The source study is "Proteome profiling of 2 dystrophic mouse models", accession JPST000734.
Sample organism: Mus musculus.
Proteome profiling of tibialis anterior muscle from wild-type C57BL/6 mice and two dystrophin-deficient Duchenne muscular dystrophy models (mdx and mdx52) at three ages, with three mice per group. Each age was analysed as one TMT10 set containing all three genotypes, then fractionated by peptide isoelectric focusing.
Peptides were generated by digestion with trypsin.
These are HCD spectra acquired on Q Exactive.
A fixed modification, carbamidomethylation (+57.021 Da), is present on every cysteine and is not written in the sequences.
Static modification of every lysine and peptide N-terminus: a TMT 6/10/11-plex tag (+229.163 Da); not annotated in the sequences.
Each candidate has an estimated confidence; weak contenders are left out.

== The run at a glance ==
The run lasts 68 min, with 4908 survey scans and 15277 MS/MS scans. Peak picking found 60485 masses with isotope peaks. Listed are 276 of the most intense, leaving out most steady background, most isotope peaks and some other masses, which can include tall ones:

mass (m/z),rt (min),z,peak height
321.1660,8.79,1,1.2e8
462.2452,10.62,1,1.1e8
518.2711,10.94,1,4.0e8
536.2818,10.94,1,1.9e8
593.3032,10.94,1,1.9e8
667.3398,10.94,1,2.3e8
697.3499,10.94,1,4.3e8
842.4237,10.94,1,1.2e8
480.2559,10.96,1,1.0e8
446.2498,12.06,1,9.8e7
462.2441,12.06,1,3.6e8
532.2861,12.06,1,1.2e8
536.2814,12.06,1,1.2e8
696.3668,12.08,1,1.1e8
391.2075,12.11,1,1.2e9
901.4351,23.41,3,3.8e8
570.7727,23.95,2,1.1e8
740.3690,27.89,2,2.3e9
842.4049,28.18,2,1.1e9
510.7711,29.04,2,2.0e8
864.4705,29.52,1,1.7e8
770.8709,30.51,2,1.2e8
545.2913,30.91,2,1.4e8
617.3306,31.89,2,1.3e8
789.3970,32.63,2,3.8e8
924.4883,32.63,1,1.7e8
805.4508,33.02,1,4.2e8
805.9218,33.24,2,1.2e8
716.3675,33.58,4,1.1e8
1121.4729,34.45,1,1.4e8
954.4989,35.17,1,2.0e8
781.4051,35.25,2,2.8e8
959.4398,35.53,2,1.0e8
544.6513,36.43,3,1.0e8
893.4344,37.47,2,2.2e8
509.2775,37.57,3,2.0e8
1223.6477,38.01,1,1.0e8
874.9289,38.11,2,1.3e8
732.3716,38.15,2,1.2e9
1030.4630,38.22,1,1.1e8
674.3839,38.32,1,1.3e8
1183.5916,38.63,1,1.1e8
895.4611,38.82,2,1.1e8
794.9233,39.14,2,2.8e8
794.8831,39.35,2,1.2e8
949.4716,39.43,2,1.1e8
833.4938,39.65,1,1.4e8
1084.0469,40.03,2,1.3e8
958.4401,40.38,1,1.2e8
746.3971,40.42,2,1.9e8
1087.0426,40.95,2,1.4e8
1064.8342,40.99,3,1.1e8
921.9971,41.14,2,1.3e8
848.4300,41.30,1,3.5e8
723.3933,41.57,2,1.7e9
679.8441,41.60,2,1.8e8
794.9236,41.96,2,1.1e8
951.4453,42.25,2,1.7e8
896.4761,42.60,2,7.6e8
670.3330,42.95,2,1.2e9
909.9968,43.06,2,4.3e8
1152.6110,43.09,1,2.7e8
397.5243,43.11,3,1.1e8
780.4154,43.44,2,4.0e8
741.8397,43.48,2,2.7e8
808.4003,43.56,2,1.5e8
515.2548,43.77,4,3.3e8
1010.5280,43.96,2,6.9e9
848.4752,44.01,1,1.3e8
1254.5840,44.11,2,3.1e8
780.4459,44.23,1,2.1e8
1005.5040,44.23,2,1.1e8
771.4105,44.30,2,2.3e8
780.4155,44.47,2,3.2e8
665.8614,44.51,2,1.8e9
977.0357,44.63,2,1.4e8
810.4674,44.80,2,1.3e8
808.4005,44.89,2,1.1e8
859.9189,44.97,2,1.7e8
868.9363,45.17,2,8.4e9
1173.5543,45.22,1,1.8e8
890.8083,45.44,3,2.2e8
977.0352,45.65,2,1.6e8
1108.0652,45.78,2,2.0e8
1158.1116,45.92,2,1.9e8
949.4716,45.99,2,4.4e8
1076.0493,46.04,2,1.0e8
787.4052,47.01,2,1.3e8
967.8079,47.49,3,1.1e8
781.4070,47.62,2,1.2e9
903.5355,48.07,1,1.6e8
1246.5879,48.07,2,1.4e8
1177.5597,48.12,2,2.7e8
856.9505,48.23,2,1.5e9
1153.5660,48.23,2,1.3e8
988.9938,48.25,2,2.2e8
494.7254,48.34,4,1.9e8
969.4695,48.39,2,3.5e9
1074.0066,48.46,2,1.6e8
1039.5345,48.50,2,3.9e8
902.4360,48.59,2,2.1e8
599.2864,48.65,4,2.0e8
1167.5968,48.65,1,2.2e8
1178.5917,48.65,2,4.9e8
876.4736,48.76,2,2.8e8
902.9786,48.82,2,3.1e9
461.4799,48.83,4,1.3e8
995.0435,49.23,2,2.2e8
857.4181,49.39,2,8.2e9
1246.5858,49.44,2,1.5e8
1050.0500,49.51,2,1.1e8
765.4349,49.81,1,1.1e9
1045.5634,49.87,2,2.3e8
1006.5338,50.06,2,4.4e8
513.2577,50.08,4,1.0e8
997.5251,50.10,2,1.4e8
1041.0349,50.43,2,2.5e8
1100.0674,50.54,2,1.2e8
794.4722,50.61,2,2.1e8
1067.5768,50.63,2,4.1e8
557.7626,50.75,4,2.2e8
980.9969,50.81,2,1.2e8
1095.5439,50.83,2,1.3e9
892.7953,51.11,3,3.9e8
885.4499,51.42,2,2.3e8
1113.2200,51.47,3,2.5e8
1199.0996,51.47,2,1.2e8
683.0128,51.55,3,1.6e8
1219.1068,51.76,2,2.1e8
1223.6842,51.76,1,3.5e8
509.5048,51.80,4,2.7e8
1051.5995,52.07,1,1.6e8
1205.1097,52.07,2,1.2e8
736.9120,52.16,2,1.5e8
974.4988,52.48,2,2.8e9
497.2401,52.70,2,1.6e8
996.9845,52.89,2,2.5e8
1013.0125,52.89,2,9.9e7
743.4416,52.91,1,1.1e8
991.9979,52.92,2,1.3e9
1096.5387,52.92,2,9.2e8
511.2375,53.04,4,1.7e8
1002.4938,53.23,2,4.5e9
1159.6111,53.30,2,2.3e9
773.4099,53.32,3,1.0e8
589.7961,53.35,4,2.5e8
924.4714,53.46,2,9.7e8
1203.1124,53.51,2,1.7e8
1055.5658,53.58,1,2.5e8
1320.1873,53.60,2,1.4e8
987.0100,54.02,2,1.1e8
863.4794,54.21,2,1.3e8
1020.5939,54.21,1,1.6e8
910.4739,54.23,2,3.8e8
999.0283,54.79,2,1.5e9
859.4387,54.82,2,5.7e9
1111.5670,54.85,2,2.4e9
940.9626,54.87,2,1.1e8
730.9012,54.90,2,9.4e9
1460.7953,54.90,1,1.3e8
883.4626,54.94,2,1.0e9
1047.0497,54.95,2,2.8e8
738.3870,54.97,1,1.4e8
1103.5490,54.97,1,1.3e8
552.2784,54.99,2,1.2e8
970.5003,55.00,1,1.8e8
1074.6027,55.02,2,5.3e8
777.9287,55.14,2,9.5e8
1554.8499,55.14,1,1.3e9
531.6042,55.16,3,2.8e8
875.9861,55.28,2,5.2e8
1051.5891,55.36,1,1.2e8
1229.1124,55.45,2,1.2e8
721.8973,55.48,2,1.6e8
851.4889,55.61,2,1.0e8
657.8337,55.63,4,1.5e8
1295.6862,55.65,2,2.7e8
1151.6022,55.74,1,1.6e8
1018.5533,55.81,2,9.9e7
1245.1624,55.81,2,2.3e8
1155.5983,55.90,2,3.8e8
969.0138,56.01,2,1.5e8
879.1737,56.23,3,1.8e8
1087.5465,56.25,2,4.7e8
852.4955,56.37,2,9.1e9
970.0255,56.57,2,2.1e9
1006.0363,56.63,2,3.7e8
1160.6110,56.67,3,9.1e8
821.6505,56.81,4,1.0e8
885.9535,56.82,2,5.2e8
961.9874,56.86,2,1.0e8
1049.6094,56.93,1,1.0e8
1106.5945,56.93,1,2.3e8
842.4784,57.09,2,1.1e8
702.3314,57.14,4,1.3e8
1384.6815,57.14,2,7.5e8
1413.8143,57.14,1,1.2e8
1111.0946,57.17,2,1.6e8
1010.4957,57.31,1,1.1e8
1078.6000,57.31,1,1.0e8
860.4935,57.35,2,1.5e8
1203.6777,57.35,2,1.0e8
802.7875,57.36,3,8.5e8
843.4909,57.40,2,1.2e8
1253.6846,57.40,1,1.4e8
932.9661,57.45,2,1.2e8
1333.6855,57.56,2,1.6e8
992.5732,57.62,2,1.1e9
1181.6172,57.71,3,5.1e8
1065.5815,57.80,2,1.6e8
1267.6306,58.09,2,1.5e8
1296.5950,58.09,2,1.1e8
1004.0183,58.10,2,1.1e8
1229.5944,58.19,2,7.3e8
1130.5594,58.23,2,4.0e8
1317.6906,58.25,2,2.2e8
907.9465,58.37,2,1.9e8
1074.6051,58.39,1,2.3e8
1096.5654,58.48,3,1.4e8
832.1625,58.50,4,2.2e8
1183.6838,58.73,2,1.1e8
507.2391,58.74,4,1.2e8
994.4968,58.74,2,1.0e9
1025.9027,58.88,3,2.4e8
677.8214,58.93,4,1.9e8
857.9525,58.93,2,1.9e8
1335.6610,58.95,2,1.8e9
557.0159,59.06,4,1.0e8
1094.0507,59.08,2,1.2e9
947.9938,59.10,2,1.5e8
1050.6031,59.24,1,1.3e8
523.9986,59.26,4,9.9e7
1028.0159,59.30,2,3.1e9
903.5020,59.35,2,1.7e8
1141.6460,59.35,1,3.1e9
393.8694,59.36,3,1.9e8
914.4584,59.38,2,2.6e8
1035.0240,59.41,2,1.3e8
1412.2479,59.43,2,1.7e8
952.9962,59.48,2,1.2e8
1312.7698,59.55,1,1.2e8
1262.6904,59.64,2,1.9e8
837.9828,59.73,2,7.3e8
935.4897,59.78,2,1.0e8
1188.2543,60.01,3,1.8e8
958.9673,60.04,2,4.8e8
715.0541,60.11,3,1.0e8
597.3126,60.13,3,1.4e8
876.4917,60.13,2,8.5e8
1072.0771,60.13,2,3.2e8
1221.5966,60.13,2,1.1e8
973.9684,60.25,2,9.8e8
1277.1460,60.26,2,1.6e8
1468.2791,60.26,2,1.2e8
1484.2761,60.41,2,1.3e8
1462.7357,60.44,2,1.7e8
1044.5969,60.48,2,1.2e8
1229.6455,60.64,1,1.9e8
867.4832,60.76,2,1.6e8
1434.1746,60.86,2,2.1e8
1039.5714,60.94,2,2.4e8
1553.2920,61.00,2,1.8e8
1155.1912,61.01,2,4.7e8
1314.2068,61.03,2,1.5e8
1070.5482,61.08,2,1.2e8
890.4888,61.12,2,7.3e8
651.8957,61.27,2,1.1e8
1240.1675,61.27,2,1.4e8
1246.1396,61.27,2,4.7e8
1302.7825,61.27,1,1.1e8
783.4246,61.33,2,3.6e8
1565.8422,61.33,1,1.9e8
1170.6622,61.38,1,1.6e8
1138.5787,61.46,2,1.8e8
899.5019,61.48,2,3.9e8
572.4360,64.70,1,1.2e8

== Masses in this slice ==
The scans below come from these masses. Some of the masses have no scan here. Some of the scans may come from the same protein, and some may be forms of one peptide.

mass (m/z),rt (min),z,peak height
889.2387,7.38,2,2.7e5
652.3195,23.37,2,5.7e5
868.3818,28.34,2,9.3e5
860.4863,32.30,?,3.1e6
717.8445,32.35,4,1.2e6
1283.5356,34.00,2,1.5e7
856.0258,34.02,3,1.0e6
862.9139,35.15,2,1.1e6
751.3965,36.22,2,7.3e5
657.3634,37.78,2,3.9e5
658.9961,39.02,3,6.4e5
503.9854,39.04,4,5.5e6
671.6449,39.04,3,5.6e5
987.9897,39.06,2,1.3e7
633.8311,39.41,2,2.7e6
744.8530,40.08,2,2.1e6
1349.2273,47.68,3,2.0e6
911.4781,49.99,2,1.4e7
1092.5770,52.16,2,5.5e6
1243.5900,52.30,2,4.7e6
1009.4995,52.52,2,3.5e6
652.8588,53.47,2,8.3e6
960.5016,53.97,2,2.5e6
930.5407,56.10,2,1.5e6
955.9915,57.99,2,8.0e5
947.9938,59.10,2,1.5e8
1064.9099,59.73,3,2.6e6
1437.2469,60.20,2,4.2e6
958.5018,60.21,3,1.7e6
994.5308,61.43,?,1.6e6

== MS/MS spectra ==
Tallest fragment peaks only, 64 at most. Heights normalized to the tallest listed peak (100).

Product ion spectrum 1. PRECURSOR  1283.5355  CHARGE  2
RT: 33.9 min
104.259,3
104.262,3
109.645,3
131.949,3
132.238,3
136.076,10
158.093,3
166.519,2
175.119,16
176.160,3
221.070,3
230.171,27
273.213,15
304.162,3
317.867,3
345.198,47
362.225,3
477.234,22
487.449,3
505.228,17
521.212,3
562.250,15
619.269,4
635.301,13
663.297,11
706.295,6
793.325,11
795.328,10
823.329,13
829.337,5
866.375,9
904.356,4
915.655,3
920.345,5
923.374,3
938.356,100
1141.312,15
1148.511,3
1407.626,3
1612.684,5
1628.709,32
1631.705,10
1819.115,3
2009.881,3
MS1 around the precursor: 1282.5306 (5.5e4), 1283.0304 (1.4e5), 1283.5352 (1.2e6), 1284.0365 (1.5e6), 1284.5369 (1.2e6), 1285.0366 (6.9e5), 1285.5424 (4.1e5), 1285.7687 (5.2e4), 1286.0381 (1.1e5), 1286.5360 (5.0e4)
Annotation: 136.076: imm. Y | 158.093: y1-17 | 175.119: y1 | 230.171: cleaved tag | 304.162: y2 | 345.198: b1 | 477.234: a2 | 505.228: b2 | 521.212: y4 | 562.250: b3 | 635.301: a4 | 663.297: b4 | 706.295: y6 | 793.325: y7 | 795.328: a5 | 823.329: b5 | 904.356: y8-17 | 920.345: b6-18 | 938.356: b6 | 1148.511: y10 | 1628.709: y14
Possible identities:
- DCGTCDPGYYNLQSGQGCER (0.99)
Source protein: Laminin subunit gamma-1 (Lamc1, P02468)

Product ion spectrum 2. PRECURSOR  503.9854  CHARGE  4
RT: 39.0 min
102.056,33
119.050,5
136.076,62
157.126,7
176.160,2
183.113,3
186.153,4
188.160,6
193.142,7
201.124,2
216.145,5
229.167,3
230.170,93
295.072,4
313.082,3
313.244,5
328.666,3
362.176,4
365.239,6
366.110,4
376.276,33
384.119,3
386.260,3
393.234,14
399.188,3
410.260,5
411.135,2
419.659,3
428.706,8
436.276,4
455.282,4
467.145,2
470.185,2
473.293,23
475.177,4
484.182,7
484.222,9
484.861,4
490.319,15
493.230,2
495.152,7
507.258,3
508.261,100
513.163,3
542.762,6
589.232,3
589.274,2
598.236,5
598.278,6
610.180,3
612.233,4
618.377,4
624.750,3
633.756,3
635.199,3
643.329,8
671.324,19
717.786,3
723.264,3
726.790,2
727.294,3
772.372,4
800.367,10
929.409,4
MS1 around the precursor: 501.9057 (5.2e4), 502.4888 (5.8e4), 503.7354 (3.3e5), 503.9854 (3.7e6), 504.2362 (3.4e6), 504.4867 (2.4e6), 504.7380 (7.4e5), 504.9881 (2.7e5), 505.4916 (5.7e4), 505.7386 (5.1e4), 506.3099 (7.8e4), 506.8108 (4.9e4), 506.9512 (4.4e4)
Annotation: 102.056: imm. E | 136.076: imm. Y | 230.170: cleaved tag | 365.239: a1 | 376.276: y1 | 393.234: b1 | 428.706: y6^2 | 467.145: int. VEAE(ca) | 473.293: y2-17 | 484.222: y7-18^2 | 490.319: y2 | 493.230: y7^2 | 508.261: b2 | 542.762: y8^2 | 598.278: y9-18^2 | 618.377: y4 | 643.329: a3 | 671.324: b3 | 772.372: a4 | 800.367: b4 | 929.409: b5
Possible identities:
- YDYEEVEAEGANK + a calcium ion in place of two protons (+37.947 Da) (site open) (0.90)
Source protein: Phosphoglucomutase-1 (Pgm1, Q9D0F9)

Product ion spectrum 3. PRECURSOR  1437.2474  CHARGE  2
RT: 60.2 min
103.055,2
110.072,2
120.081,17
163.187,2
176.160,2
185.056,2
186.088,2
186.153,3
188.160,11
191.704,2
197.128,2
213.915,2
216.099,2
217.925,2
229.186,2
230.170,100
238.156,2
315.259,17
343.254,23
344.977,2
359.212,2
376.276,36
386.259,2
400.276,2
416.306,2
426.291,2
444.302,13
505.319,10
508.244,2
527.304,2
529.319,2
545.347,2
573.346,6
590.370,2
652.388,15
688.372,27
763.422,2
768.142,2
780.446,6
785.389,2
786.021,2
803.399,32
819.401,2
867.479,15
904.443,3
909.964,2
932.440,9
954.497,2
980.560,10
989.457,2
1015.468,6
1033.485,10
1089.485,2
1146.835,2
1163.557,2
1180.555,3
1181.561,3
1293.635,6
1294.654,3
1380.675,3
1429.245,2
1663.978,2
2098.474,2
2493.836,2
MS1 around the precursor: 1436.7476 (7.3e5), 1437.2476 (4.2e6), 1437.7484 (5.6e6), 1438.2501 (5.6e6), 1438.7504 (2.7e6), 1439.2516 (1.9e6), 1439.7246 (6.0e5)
Annotation: 120.081: imm. F | 186.088: int. AN | 216.099: int. SQ | 230.170: cleaved tag | 315.259: a1 | 343.254: b1 | 376.276: y1 | 416.306: a2 | 426.291: b2-18 | 444.302: b2 | 505.319: y2 | 545.347: a3 | 573.346: b3 | 652.388: y3 | 688.372: b4 | 763.422: y4-17 | 780.446: y4 | 785.389: b5-18 | 803.399: b5 | 867.479: y5 | 904.443: a6 | 932.440: b6 | 980.560: y6 | 1015.468: b7-18 | 1033.485: b7 | 1180.555: b8 | 1181.561: b8 iso1 | 1293.635: b9 | 1380.675: b10
Possible identities:
- LTEDDETFLSANASAVLSQFEK (0.99)
Source protein: Protein LZIC (Lzic, Q8K3C3)

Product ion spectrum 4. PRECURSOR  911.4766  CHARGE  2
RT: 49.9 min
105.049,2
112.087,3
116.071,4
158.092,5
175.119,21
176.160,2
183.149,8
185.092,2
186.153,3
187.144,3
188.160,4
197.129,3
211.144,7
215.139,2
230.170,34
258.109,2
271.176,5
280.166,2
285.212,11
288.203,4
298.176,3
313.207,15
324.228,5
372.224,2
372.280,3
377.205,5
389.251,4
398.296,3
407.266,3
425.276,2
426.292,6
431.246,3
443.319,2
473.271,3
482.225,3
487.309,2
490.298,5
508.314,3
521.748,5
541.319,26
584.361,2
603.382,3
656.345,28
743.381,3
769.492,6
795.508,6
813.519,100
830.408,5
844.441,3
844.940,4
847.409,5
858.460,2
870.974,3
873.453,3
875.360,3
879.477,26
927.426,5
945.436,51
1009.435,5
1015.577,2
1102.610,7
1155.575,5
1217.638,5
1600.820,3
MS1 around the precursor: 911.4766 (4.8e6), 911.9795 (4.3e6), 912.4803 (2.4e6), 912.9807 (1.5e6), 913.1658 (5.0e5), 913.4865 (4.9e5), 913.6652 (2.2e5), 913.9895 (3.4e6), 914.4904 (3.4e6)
Annotation: 112.087: imm. R-17 | 158.092: y1-17 | 175.119: y1 | 230.170: cleaved tag | 271.176: y2-17 | 288.203: y2 | 324.228: int. PIL | 372.224: y3-17 | 377.205: b1 | 389.251: y3 | 407.266: y7^2 | 425.276: int. PILT | 426.292: b2-64 | 473.271: y4-17 | 541.319: b3-64 | 603.382: y5 | 656.345: b4-64 | 743.381: b5-64 | 795.508: y7-18 | 813.519: y7 | 830.408: b6-64 | 879.477: prec-64^2 | 945.436: b7-64 | 1009.435: b7 | 1015.577: y9 | 1102.610: y10 | 1155.575: b9-64 | 1217.638: y11
Possible identities:
- M(ox)LDDSSDPILTTIR (0.99)
Source protein: Glycogen [starch] synthase, muscle (Gys1, Q9Z1E4)

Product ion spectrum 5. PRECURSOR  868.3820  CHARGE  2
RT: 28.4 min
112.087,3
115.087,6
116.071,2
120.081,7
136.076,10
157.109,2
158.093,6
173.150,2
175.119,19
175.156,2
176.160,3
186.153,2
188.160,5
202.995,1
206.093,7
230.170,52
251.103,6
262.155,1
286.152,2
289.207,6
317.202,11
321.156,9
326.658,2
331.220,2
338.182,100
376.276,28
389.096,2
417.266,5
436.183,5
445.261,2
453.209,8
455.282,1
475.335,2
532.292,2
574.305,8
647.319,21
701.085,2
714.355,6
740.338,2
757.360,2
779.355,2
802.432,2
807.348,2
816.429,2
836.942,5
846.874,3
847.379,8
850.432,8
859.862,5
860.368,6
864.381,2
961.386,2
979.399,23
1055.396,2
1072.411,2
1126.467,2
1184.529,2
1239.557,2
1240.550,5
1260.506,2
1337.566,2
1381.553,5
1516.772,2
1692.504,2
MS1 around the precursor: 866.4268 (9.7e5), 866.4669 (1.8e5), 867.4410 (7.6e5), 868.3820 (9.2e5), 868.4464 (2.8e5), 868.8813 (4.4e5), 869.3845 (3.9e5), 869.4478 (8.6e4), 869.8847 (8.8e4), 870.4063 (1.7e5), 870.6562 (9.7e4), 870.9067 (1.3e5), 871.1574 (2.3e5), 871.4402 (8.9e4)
Annotation: 112.087: imm. R-17 | 120.081: imm. F | 136.076: imm. Y | 157.109: y1-18 | 158.093: y1-17 | 175.119: y1 | 230.170: cleaved tag | 289.207: a1 | 317.202: b1 | 321.156: y2-17 | 338.182: y2 | 417.266: a2 | 436.183: y3-17 | 445.261: b2 | 453.209: y3 | 532.292: b3 | 647.319: b4 | 779.355: a5 | 807.348: b5 | 961.386: b7-18 | 979.399: b7 | 1126.467: b8
Possible identities:
- SQSDCGDFRDYR selected as M+1 (0.90)
Source protein: CapZ-interacting protein (Rcsd1, Q3UZA1)

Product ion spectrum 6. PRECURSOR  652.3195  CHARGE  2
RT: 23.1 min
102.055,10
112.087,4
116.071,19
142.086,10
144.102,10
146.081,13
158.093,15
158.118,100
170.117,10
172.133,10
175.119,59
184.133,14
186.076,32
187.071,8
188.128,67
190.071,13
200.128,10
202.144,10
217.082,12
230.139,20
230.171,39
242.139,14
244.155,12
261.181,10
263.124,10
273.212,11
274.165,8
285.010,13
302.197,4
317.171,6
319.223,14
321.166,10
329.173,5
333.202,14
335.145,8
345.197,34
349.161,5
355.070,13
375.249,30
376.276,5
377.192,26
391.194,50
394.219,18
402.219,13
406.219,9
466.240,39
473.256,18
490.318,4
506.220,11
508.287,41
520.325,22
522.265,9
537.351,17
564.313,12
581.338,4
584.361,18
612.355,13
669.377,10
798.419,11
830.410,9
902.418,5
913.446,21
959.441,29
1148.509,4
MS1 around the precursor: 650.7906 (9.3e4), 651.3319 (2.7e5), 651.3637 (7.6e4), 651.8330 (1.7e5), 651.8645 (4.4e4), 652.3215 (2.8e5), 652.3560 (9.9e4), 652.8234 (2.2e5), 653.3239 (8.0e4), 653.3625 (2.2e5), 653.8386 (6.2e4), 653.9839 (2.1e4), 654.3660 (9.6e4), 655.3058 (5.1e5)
Annotation: 102.055: imm. E | 112.087: imm. R-17 | 158.093: y1-17 | 175.119: y1 | 230.171: cleaved tag | 345.197: b1 | 391.194: y3 | 402.219: b2 | 506.220: y4 | 584.361: a4 | 612.355: b4 | 669.377: b5 | 798.419: b6 | 902.418: y8 | 913.446: b7 | 959.441: y9
Possible identities:
- DGPLGEDSER (0.99)
Source protein: Glycogen [starch] synthase, muscle (Gys1, Q9Z1E4)

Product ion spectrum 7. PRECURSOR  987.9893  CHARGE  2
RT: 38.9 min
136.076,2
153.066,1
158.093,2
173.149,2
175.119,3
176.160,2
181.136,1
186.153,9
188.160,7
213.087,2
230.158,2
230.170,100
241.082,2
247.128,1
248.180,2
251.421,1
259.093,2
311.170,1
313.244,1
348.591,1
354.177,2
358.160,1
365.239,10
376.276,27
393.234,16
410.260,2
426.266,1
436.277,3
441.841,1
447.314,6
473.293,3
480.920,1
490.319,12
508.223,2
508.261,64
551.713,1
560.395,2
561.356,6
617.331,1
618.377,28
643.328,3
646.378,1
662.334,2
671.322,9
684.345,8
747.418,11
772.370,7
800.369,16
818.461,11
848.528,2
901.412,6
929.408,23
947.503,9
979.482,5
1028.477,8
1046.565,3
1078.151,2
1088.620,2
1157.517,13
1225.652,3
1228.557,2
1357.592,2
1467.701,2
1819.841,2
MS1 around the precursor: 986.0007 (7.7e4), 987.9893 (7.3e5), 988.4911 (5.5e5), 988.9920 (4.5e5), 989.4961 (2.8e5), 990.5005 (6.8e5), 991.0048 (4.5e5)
Relative to scan 2, the neutral mass is about 37.95 Da lighter. Recurring here: that scan's b1, b2, b3, b4, b5, y1, y2 and y4.
Annotation: 136.076: imm. Y | 230.170: cleaved tag | 241.082: int. EE-18 | 259.093: int. EE | 358.160: int. EEV | 365.239: a1 | 376.276: y1 | 393.234: b1 | 473.293: y2-17 | 490.319: y2 | 508.261: b2 | 561.356: y3 | 618.377: y4 | 643.328: a3 | 671.322: b3 | 747.418: y5 | 772.370: a4 | 800.369: b4 | 818.461: y6 | 901.412: a5 | 929.408: b5 | 947.503: y7 | 979.482: prec-17^2 | 1028.477: b6 | 1046.565: y8 | 1157.517: b7 | 1228.557: b8 | 1357.592: b9 | 1467.701: y11
Possible identities:
- YDYEEVEAEGANK (0.99)
Source protein: Phosphoglucomutase-1 (Pgm1, Q9D0F9)

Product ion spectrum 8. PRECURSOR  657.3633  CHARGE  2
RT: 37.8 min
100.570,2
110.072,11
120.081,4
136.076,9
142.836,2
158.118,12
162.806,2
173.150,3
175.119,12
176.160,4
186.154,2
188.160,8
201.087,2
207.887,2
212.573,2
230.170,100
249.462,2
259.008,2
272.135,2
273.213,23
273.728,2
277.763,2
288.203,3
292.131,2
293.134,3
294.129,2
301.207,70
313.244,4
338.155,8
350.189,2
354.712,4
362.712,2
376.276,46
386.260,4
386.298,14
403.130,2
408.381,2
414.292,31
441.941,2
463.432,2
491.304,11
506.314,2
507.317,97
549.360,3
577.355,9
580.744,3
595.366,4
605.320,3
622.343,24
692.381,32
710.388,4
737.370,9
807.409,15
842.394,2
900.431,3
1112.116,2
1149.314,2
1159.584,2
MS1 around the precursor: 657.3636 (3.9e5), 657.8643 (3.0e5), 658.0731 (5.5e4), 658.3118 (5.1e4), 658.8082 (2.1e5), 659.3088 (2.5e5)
Annotation: 120.081: imm. F | 230.170: cleaved tag | 376.276: y1 | 507.317: y2 | 549.360: a3 | 577.355: b3 | 605.320: y3-17 | 622.343: y3 | 692.381: b4 | 737.370: y4 | 807.409: b5
Possible identities:
- LFSDDMK (0.90)
Source protein: Long-chain-fatty-acid--CoA ligase (Acsl6, A8IP90)

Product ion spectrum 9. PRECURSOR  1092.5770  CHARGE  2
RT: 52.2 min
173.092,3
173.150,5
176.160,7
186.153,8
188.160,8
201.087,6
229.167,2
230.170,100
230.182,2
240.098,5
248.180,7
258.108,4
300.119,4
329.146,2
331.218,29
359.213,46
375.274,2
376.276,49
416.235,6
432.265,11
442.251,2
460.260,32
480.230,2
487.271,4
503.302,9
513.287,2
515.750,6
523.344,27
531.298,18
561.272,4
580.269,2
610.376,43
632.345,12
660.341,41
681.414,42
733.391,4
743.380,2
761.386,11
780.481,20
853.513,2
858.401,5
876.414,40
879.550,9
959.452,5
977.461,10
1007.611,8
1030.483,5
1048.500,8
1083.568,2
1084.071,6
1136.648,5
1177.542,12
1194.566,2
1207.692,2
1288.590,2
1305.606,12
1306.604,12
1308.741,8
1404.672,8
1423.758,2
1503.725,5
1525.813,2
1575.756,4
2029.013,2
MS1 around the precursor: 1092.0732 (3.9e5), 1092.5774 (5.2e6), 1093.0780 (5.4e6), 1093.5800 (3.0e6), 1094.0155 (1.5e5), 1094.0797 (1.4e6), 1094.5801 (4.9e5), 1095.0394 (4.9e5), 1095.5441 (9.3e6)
Annotation: 173.092: int. TA | 201.087: int. AE | 230.170: cleaved tag | 240.098: int. EQ-18 | 258.108: int. EQ | 329.146: int. AEQ | 331.218: a1 | 359.213: b1 | 376.276: y1 | 432.265: a2 | 442.251: b2-18 | 460.260: b2 | 503.302: a3 | 513.287: b3-18 | 523.344: y2 | 531.298: b3 | 610.376: y3 | 632.345: a4 | 660.341: b4 | 681.414: y4 | 733.391: a5 | 743.380: b5-18 | 761.386: b5 | 780.481: y5 | 858.401: b6-18 | 876.414: b6 | 879.550: y6 | 959.452: b7-18 | 977.461: b7 | 1007.611: y7 | 1030.483: b8-18 | 1048.500: b8 | 1083.568: prec-18^2 | 1084.071: prec-17^2 | 1136.648: y8 | 1177.542: b9 | 1207.692: y9 | 1305.606: b10 | 1306.604: b10 iso1 | 1308.741: y10 | 1404.672: b11 | 1423.758: y11 | 1503.725: b12
Possible identities:
- ETAETDTAEQVVASFK (0.99)
Source protein: Alpha-actinin-3 (Actn3, O88990)

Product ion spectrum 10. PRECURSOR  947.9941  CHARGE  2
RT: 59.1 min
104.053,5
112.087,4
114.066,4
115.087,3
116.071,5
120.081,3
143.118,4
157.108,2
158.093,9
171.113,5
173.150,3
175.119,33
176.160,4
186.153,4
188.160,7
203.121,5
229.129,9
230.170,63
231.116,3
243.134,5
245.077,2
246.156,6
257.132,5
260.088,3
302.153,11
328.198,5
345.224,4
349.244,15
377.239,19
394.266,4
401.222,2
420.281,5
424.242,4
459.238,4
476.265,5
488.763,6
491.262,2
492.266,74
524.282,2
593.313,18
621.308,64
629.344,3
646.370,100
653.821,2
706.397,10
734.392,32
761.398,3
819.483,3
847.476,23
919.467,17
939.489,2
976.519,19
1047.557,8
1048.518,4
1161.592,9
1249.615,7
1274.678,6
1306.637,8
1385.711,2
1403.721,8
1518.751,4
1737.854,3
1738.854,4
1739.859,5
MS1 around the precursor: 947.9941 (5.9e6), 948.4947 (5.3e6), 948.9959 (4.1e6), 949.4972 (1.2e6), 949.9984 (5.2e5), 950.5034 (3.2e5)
Annotation: 104.053: imm. M | 112.087: imm. R-17 | 120.081: imm. F | 143.118: int. GI-28 | 157.108: y1-18 | 158.093: y1-17 | 171.113: int. GI | 175.119: y1 | 203.121: int. MV-28 | 229.129: y2-17 | 230.170: cleaved tag | 231.116: int. MV | 243.134: int. EI | 245.077: int. DE | 246.156: y2 | 260.088: int. SDG | 302.153: int. GIM | 328.198: y3-17 | 345.224: y3 | 349.244: a1 | 377.239: b1 | 401.222: int. GIMV | 459.238: y4-17 | 476.265: y4 | 492.266: b2 | 593.313: a3 | 621.308: b3 | 629.344: y6-17 | 646.370: y6 | 706.397: a4 | 734.392: b4 | 761.398: y7 | 819.483: a5 | 847.476: b5 | 919.467: y9 | 976.519: b6 | 1047.557: b7 | 1048.518: y10 | 1161.592: y11 | 1249.615: b9 | 1274.678: y12 | 1306.637: b10 | 1385.711: y13-18 | 1403.721: y13 | 1518.751: y14
Possible identities:
- FDEILEASDGIMVAR (0.99)
Source protein: Pyruvate kinase PKM (Pkm, P52480)

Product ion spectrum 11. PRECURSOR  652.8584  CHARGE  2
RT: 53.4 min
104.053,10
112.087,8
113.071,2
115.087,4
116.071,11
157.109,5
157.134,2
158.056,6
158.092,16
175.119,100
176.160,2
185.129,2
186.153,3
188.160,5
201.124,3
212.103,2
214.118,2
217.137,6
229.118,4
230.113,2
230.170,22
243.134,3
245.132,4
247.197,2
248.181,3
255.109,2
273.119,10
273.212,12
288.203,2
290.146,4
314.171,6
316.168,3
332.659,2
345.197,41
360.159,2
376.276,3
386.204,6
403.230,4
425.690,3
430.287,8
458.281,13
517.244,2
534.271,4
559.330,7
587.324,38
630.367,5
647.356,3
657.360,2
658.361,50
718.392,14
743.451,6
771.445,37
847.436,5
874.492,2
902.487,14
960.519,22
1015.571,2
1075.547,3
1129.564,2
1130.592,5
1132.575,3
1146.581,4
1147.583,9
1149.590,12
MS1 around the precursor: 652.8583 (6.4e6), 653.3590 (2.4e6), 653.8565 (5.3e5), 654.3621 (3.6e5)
Annotation: 104.053: imm. M | 112.087: imm. R-17 | 157.109: y1-18 | 157.134: int. AL-28 | 158.092: y1-17 | 175.119: y1 | 185.129: int. AL | 201.124: int. LD-28 | 217.137: int. LM-28 | 229.118: int. LD | 230.170: cleaved tag | 243.134: int. LE | 245.132: int. LM | 273.119: y2-17 | 290.146: y2 | 314.171: int. LEA | 316.168: int. ALM | 345.197: b1 | 360.159: int. MLD | 386.204: y3-17 | 403.230: y3 | 430.287: a2 | 458.281: b2 | 517.244: y4-17 | 534.271: y4 | 559.330: a3 | 587.324: b3 | 630.367: a4 | 647.356: y5 | 658.361: b4 | 718.392: y6 | 743.451: a5 | 771.445: b5 | 847.436: y7 | 874.492: a6 | 902.487: b6 | 960.519: y8 | 1015.571: b7 | 1130.592: b8
Possible identities:
- DLEALMLDR (0.99)
Source protein: Phosphoglucomutase-1 (Pgm1, Q9D0F9)

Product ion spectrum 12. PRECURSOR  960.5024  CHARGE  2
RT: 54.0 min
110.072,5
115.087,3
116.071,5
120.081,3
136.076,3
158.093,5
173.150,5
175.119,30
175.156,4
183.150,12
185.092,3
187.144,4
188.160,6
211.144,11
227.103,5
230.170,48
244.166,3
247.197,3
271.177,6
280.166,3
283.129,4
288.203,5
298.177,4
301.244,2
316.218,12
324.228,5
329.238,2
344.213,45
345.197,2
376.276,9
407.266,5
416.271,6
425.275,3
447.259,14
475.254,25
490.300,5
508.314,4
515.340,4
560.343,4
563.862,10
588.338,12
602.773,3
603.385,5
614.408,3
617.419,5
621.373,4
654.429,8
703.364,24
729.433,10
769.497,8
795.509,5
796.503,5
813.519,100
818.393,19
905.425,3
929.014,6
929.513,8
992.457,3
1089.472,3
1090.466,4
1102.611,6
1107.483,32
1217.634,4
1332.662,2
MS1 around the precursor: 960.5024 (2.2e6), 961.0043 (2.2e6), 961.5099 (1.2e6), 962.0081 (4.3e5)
Relative to scan 4, this peptide measures about 98.05 Da heavier. Recurring here: that scan's y1, y2, y5, y7, y7^2, y10 and y11. Moved by the same mass: scan 4's b1 to 475.254 (b2 here), b7 to 1107.483 (b8 here).
Annotation: 158.093: y1-17 | 175.119: y1 | 183.150: int. PI-28 | 211.144: int. PI | 230.170: cleaved tag | 271.177: y2-17 | 288.203: y2 | 316.218: a1 | 324.228: int. PIL | 344.213: b1 | 407.266: y7^2 | 425.275: int. PILT | 447.259: a2 | 475.254: b2 | 490.300: y4 | 560.343: a3 | 588.338: b3 | 603.385: y5 | 703.364: b4 | 795.509: y7-18 | 813.519: y7 | 818.393: b5 | 905.425: b6 | 992.457: b7 | 1089.472: b8-18 | 1090.466: b8-17 | 1102.611: y10 | 1107.483: b8 | 1217.634: y11 | 1332.662: y12
Possible identities:
- NMLDDSSDPILTTIR (0.99)
Source protein: Glycogen [starch] synthase, muscle (Gys1, Q9Z1E4)

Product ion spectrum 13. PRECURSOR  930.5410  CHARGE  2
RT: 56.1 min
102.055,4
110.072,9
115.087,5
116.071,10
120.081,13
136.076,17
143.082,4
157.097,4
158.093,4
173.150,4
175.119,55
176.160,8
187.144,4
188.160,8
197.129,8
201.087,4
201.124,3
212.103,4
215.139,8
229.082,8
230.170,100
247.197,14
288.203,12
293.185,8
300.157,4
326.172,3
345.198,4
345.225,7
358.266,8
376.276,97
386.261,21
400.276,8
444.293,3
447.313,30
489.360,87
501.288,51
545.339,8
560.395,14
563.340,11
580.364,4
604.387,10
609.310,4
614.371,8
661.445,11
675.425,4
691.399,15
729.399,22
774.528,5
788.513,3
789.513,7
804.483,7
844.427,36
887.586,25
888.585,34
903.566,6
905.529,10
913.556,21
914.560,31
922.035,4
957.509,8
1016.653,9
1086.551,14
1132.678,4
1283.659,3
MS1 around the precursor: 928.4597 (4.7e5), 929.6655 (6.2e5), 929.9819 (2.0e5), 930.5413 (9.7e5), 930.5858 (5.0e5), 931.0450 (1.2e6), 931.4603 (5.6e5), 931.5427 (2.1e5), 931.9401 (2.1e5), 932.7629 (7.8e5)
Annotation: 102.055: imm. E | 230.170: cleaved tag | 358.266: y1-18 | 376.276: y1 | 447.313: y2 | 560.395: y3 | 614.371: b3 | 661.445: y4 | 729.399: b4 | 774.528: y5 | 844.427: b5 | 903.566: y6 | 922.035: prec-17^2 | 957.509: b6 | 1016.653: y7 | 1086.551: b7 | 1283.659: b9-17
Possible identities:
- RDIDDLELTLAK (0.90)
Source protein: Myosin-7 (Myh7, Q91Z83)

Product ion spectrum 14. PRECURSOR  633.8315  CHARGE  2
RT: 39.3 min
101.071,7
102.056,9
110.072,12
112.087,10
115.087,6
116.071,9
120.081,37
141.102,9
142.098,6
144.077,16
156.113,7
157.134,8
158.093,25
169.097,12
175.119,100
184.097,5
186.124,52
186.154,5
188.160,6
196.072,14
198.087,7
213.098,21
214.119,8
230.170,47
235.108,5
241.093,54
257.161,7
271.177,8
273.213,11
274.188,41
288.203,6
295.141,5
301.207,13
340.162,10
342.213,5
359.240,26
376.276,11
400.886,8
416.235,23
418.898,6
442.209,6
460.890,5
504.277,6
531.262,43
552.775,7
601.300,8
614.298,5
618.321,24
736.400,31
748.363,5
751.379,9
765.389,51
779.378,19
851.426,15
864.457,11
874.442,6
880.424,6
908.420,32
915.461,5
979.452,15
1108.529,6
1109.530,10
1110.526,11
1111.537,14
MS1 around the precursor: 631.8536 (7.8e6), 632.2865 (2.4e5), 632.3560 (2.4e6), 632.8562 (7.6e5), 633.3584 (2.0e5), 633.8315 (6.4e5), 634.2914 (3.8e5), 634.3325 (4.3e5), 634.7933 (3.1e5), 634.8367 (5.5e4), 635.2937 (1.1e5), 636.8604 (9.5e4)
Annotation: 102.056: imm. E | 112.087: imm. R-17 | 120.081: imm. F | 158.093: y1-17 | 175.119: y1 | 230.170: cleaved tag | 271.177: y2-17 | 273.213: a1 | 288.203: y2 | 301.207: b1 | 342.213: y3-17 | 359.240: y3 | 416.235: b2 | 531.262: b3 | 614.298: b4-18 | 618.321: y5-17 | 736.400: y6 | 751.379: a5 | 779.378: b5 | 851.426: y7 | 880.424: a6 | 908.420: b6 | 979.452: b7
Possible identities:
- ADDTFEALR (0.99)
Source protein: Elongin-B (Elob, P62869)

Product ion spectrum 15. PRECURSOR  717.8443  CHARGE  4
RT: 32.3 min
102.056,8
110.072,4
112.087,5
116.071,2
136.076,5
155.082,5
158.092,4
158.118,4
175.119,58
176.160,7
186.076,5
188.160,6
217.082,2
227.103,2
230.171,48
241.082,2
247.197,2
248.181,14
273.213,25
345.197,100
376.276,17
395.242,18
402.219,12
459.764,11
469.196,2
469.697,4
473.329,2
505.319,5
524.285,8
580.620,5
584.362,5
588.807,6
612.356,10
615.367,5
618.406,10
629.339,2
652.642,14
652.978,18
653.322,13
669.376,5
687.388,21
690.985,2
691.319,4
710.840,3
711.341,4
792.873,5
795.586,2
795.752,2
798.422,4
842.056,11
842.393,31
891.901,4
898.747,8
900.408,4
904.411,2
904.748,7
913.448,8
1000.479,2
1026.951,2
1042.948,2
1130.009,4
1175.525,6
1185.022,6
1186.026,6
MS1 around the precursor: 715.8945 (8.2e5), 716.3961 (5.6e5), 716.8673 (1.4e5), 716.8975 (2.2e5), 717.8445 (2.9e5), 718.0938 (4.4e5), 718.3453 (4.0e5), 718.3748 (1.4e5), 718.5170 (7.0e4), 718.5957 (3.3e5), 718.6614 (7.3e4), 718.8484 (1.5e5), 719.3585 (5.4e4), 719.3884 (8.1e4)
Against scan 6, the neutral mass is about 1564.72 Da heavier. Recurring here: that scan's b1, b2, b4, b5, b6, b7 and y1.
Annotation: 102.056: imm. E | 112.087: imm. R-17 | 136.076: imm. Y | 155.082: int. GP | 158.092: y1-17 | 175.119: y1 | 217.082: int. SE | 230.171: cleaved tag | 345.197: b1 | 395.242: y5^2 | 402.219: b2 | 459.764: y6^2 | 524.285: y7^2 | 580.620: y12^3 | 584.362: a4 | 588.807: y8^2 | 612.356: b4 | 615.367: int. AAKD | 652.642: y14^3 | 652.978: y14^3 iso1 | 653.322: y9^2 | 669.376: b5 | 690.985: y15^3 | 691.319: y15^3 iso1 | 710.840: y10^2 | 798.422: b6 | 842.056: y20^3 | 842.393: y20^3 iso1 | 898.747: b20^3 | 913.448: b7 | 1000.479: b8
Possible identities:
- DGPLGEDSERYDEEEEAAKDR (0.99)
Source protein: Glycogen [starch] synthase, muscle (Gys1, Q9Z1E4)

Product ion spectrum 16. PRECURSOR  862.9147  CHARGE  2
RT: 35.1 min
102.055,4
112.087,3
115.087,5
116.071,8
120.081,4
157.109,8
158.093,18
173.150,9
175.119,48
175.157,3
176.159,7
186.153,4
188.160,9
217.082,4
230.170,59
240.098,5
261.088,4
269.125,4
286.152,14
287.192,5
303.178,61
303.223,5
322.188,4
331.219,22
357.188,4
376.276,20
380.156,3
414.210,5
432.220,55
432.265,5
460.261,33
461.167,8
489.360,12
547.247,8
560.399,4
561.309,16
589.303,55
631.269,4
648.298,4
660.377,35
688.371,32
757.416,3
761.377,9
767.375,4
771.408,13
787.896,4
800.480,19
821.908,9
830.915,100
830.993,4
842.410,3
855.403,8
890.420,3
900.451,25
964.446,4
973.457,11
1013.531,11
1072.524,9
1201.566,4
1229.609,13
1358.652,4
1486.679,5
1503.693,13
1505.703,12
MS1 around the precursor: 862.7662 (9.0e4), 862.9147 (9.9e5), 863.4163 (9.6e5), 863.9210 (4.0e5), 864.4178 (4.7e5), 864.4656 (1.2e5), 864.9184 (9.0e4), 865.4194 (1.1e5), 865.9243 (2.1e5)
Annotation: 102.055: imm. E | 112.087: imm. R-17 | 157.109: y1-18 | 158.093: y1-17 | 175.119: y1 | 217.082: int. TD | 230.170: cleaved tag | 286.152: y2-17 | 303.178: y2 | 303.223: a1 | 331.219: b1 | 414.210: y3-18 | 432.220: y3 | 432.265: a2 | 460.261: b2 | 547.247: y4 | 561.309: a3 | 589.303: b3 | 631.269: y5-17 | 648.298: y5 | 660.377: a4 | 688.371: b4 | 761.377: y6 | 771.408: b5-64 | 830.915: prec-64^2 | 890.420: y7 | 900.451: b6-64 | 964.446: b6 | 973.457: y8-64 | 1013.531: b7-64 | 1072.524: y9-64 | 1201.566: y10-64 | 1229.609: b9-64 | 1358.652: b10-64
Possible identities:
- TEEVM(ox)ELTDEQR (0.99)
Source protein: Ubiquitin carboxyl-terminal hydrolase 47 (Usp47, Q8BY87)

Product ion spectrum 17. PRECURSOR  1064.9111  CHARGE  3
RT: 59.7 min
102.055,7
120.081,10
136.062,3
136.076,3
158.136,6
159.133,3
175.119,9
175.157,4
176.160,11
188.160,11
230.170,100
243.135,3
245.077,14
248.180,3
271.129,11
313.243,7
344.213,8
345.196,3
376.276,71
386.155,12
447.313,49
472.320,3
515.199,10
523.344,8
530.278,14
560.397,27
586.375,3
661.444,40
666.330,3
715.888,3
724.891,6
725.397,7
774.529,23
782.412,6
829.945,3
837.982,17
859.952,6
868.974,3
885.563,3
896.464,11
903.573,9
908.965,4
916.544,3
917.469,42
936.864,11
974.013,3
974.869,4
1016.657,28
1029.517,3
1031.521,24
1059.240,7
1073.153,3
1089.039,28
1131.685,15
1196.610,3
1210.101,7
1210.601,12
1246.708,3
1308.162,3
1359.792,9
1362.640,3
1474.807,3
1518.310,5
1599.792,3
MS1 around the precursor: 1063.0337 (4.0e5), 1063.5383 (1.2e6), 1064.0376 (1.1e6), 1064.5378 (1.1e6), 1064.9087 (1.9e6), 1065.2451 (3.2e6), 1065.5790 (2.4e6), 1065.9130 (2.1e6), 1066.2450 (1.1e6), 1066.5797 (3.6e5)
Relative to scan 13, the neutral mass is about 1332.64 Da heavier. The peaks in common include that scan's y1, y2, y3, y4, y5, y6 and y7.
Annotation: 102.055: imm. E | 230.170: cleaved tag | 243.135: int. EL | 245.077: int. ED | 376.276: y1 | 447.313: y2 | 560.397: y3 | 661.444: y4 | 774.529: y5 | 859.952: b10^2 | 885.563: y6-18 | 903.573: y6 | 908.965: b11-17^2 | 917.469: b11^2 | 974.013: b12^2 | 1016.657: y7 | 1031.521: b13^2 | 1059.240: prec-17^3 | 1089.039: b14^2 | 1131.685: y8 | 1210.101: b16^2 | 1210.601: b16^2 iso1 | 1246.708: y9 | 1308.162: b18-18^2 | 1359.792: y10 | 1474.807: y11
Possible identities:
- LEDECSELKRDIDDLELTLAK (0.99)
Source protein: Myosin-7 (Myh7, Q91Z83)

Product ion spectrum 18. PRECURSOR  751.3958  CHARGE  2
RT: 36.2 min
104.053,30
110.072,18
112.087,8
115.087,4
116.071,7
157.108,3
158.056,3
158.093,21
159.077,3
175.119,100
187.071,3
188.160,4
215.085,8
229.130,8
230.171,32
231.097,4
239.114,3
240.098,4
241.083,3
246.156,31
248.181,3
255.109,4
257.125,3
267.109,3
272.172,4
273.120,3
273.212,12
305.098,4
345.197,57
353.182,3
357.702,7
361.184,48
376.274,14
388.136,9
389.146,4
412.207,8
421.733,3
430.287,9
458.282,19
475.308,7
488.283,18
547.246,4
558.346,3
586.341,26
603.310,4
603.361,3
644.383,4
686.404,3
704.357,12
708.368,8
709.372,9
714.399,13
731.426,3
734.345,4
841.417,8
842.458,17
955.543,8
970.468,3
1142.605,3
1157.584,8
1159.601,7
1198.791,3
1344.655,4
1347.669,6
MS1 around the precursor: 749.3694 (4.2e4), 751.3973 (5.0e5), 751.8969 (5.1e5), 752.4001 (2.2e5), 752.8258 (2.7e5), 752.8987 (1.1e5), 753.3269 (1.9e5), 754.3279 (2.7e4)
Annotation: 112.087: imm. R-17 | 157.108: y1-18 | 158.093: y1-17 | 159.077: int. AD-28 | 175.119: y1 | 187.071: int. AD | 229.130: int. QQ-28 | 230.171: cleaved tag | 257.125: int. QQ | 273.120: y2-17 | 345.197: b1 | 361.184: y3 | 430.287: a2 | 458.282: b2 | 547.246: y5 | 558.346: a3 | 586.341: b3 | 686.404: a4 | 714.399: b4 | 842.458: b5 | 955.543: b6 | 1157.584: y10
Possible identities:
- DLQQQLADADR (0.99)
Source protein: Uveal autoantigen with coiled-coil domains and ankyrin repeats (Uaca, Q8CGB3)

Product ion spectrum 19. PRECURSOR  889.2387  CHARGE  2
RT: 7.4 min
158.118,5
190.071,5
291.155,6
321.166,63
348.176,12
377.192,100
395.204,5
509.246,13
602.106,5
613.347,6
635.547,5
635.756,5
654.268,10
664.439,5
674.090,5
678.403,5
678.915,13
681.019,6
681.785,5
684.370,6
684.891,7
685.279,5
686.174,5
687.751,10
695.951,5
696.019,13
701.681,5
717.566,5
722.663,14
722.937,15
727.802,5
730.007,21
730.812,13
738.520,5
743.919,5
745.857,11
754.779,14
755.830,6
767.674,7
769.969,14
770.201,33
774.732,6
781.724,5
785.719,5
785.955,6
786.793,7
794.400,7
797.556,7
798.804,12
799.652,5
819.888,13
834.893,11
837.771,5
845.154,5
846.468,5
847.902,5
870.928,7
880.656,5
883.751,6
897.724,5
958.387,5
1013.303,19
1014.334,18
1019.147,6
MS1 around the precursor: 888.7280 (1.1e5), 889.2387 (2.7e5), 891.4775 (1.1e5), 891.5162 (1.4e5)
Annotation: none
Possible identities: no reliable match

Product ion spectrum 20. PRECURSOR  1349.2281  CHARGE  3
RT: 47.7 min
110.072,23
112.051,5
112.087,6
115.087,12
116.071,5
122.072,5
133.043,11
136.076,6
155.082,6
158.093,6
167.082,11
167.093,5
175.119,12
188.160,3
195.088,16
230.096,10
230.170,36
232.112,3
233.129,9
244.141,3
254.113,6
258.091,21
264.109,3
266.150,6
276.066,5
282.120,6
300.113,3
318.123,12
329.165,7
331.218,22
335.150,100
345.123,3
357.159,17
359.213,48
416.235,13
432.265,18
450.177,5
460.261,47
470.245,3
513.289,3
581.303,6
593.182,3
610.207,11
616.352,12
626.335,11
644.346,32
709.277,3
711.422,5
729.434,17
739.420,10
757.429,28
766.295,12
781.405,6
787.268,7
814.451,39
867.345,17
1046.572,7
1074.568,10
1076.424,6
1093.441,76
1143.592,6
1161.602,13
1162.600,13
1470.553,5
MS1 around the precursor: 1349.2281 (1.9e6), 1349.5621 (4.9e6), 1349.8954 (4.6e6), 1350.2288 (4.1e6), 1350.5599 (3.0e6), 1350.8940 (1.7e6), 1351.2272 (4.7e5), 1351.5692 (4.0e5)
Annotation: 110.072: imm. H | 112.087: imm. R-17 | 133.043: imm. C(cam) | 136.076: imm. Y | 155.082: int. GP | 158.093: y1-17 | 167.093: int. GH-28 | 175.119: y1 | 195.088: int. GH | 230.096: int. PC-28 | 230.170: cleaved tag | 258.091: int. PC | 264.109: int. GHS-18 | 276.066: int. CN(deam) | 282.120: int. GHS | 318.123: y2-17 | 331.218: a1 | 335.150: y2 | 345.123: int. SPC | 357.159: int. PCV | 359.213: b1 | 432.265: a2 | 450.177: y3 | 460.261: b2 | 470.245: int. PCVL | 593.182: y4-17 | 610.207: y4 | 616.352: a4 | 626.335: b4-18 | 644.346: b4 | 709.277: y5 | 729.434: a5 | 739.420: b5-18 | 757.429: b5 | 766.295: y6 | 814.451: b6 | 867.345: y7 | 1046.572: a8 | 1074.568: b8 | 1076.424: y9-17 | 1093.441: y9 | 1143.592: b9-18 | 1161.602: b9 | 1162.600: b9 iso1
Possible identities:
- ETPSLGPYSPCVLCTCN(deam)GHSETCDPETGVCDCR (0.90)
Source protein: Laminin subunit gamma-1 (Lamc1, P02468)

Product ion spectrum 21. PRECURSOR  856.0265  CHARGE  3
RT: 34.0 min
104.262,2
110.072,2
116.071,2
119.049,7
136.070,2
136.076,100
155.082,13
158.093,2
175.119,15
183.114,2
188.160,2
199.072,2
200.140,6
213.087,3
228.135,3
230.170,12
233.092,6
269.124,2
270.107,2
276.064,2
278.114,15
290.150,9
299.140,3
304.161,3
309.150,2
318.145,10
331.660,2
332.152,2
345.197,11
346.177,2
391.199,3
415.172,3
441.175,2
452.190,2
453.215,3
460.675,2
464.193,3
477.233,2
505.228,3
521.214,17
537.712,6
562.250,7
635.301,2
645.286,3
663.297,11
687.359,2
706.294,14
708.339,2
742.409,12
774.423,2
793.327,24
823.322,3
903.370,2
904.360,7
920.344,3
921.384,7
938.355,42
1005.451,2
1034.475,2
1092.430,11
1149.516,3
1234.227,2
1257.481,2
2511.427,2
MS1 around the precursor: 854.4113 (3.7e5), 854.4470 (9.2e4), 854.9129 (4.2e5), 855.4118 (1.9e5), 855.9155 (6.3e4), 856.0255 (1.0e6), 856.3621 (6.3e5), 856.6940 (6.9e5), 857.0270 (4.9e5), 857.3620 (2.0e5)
The same neutral mass as scan 1, at another charge and at about the same time. Recurring here: scan 1's b4, b5, b6, y1, y2, y4, y6 and y7.
Annotation: 136.076: imm. Y | 155.082: int. PG | 158.093: y1-17 | 175.119: y1 | 200.140: int. NL-28 | 213.087: int. DP | 228.135: int. NL | 230.170: cleaved tag | 270.107: int. DPG | 276.064: int. CD | 278.114: int. YN | 304.161: y2 | 318.145: int. PGY | 345.197: b1 | 391.199: int. YNL | 441.175: int. YYN | 452.190: y8-18^2 | 464.193: y3 | 477.233: a2 | 505.228: b2 | 521.214: y4 | 562.250: b3 | 635.301: a4 | 645.286: b4-18 | 663.297: b4 | 706.294: y6 | 708.339: int. PGYYNL | 793.327: y7 | 823.322: b5 | 903.370: y8-18 | 904.360: y8-17 | 920.344: b6-18 | 921.384: y8 | 938.355: b6 | 1034.475: y9 | 1092.430: b8
Possible identities:
- DCGTCDPGYYNLQSGQGCER (0.99)
Source protein: Laminin subunit gamma-1 (Lamc1, P02468)

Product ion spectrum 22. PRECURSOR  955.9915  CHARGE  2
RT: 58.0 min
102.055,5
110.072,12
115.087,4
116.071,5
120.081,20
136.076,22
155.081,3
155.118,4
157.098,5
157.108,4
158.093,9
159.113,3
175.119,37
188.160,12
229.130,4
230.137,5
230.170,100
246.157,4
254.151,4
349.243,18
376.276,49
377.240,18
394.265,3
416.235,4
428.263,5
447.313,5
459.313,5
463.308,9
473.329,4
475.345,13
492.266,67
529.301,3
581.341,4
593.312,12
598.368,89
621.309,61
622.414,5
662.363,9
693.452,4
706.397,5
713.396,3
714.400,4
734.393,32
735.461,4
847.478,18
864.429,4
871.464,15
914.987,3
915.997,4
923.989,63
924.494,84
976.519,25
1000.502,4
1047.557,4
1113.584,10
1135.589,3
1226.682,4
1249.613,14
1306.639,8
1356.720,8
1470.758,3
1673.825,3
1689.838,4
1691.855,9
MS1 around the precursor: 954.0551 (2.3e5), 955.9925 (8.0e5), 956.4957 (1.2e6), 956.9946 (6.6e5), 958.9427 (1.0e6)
Relative to scan 10, the neutral mass is about 15.99 Da heavier. Shared peaks include that scan's b4, b5, b6, b7, b9, b10, y1 and y2. Moved by the same mass: scan 10's y6 to 662.363.
Annotation: 102.055: imm. E | 120.081: imm. F | 157.108: y1-18 | 158.093: y1-17 | 175.119: y1 | 229.130: y2-17 | 230.170: cleaved tag | 246.157: y2 | 349.243: a1 | 377.240: b1 | 428.263: y4-64 | 492.266: b2 | 593.312: a3 | 598.368: y6-64 | 621.309: b3 | 662.363: y6 | 706.397: a4 | 713.396: y7-64 | 734.393: b4 | 847.478: b5 | 864.429: y8 | 871.464: y9-64 | 923.989: prec-64^2 | 924.494: prec-64^2 iso1 | 976.519: b6 | 1000.502: y10-64 | 1047.557: b7 | 1113.584: y11-64 | 1226.682: y12-64 | 1249.613: b9 | 1306.639: b10
Possible identities:
- FDEILEASDGIM(ox)VAR (0.95)
Source protein: Pyruvate kinase PKM (Pkm, P52480)

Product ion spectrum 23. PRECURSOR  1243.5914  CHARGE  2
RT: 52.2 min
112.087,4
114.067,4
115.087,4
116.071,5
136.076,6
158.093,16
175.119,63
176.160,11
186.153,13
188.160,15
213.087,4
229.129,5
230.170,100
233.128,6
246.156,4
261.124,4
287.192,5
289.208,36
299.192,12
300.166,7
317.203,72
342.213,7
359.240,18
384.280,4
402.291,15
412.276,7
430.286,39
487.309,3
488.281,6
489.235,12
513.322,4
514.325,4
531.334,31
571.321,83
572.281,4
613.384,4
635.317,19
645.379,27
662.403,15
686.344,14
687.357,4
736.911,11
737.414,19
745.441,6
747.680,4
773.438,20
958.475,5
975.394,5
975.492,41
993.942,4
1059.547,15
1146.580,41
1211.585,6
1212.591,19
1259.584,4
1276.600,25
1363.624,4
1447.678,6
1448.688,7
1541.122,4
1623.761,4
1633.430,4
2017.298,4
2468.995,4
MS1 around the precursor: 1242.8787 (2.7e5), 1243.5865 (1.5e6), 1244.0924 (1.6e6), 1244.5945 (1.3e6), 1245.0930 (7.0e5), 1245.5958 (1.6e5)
Annotation: 112.087: imm. R-17 | 136.076: imm. Y | 158.093: y1-17 | 175.119: y1 | 229.129: y2-17 | 230.170: cleaved tag | 233.128: int. PY-28 | 246.156: y2 | 261.124: int. PY | 289.208: a1 | 317.203: b1 | 342.213: y3-17 | 359.240: y3 | 402.291: a2 | 412.276: b2-18 | 430.286: b2 | 488.281: y4 | 489.235: int. PYLD | 513.322: b3-18 | 531.334: b3 | 571.321: y5-64 | 635.317: y5 | 645.379: b4 | 686.344: y6-64 | 745.441: a5 | 773.438: b5 | 958.475: b7-17 | 975.492: b7 | 1059.547: y9-64 | 1146.580: y10-64 | 1211.585: prec-64^2 | 1259.584: b9-17 | 1276.600: b9 | 1363.624: b10 | 1447.678: y12-64 | 1448.688: y12-64 iso1 | 1623.761: b12
Possible identities:
- SLTNQSDWDSPYLDM(ox)ELAR (0.99)
Source protein: Synaptopodin 2-like protein (Synpo2l, Q8BWB1)

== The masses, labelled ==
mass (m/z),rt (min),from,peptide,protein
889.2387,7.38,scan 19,no label,-
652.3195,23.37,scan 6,DGPLGEDSER,Gys1
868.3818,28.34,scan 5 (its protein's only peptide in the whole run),SQSDCGDFRDYR selected as M+1,Rcsd1 (rests on one peptide)
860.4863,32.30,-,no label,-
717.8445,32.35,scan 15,DGPLGEDSERYDEEEEAAKDR,Gys1
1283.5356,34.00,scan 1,DCGTCDPGYYNLQSGQGCER,Lamc1
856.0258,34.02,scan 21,DCGTCDPGYYNLQSGQGCER,Lamc1
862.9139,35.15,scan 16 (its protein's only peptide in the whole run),TEEVM(ox)ELTDEQR,Usp47 (rests on one peptide)
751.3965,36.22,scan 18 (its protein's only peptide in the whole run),DLQQQLADADR,Uaca (rests on one peptide)
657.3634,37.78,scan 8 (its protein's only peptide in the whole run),LFSDDMK,Acsl6 (rests on one peptide)
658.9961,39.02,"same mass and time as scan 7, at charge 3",YDYEEVEAEGANK,Pgm1
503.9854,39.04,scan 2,YDYEEVEAEGANK + a calcium ion in place of two protons (+37.947 Da) (site open),Pgm1
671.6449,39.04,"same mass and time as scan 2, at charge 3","YDYEEVEAEGANK plus a calcium ion in place of two protons (+37.947 Da), site not determined",Pgm1
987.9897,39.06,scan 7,YDYEEVEAEGANK,Pgm1
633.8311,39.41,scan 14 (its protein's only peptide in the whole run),ADDTFEALR,Elob (rests on one peptide)
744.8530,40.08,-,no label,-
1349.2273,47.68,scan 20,ETPSLGPYSPCVLCTCN(deam)GHSETCDPETGVCDCR,Lamc1
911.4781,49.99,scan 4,M(ox)LDDSSDPILTTIR,Gys1
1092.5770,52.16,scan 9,ETAETDTAEQVVASFK,Actn3
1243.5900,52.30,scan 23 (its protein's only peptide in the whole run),SLTNQSDWDSPYLDM(ox)ELAR,Synpo2l (rests on one peptide)
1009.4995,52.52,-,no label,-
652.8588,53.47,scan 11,DLEALMLDR,Pgm1
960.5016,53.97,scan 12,NMLDDSSDPILTTIR,Gys1
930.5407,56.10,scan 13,RDIDDLELTLAK,Myh7
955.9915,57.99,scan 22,FDEILEASDGIM(ox)VAR,Pkm
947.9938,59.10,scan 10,FDEILEASDGIMVAR,Pkm
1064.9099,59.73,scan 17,LEDECSELKRDIDDLELTLAK,Myh7
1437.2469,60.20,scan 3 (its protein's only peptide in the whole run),LTEDDETFLSANASAVLSQFEK,Lzic (rests on one peptide)
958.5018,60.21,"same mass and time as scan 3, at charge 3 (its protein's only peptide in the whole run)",LTEDDETFLSANASAVLSQFEK,Lzic (rests on one peptide)
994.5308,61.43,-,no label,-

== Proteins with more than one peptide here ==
- Scans 1, 20 and 21: 2 peptides of Laminin subunit gamma-1 (Lamc1, P02468). These scans cover residues 709-741 and 913-932 of its 1607 residues.
- Scans 2, 7 and 11: 2 peptides of Phosphoglucomutase-1 (Pgm1, Q9D0F9). These scans cover residues 428-440 and 444-452 of its 562 residues.
- Scans 4, 6, 12 and 15: 4 peptides of Glycogen [starch] synthase, muscle (Gys1, Q9Z1E4). These scans cover residues 447-461 and 665-685 of its 738 residues.
- Scans 13 and 17: 2 peptides of Myosin-7 (Myh7, Q91Z83). These scans cover residues 943-963 of its 1935 residues.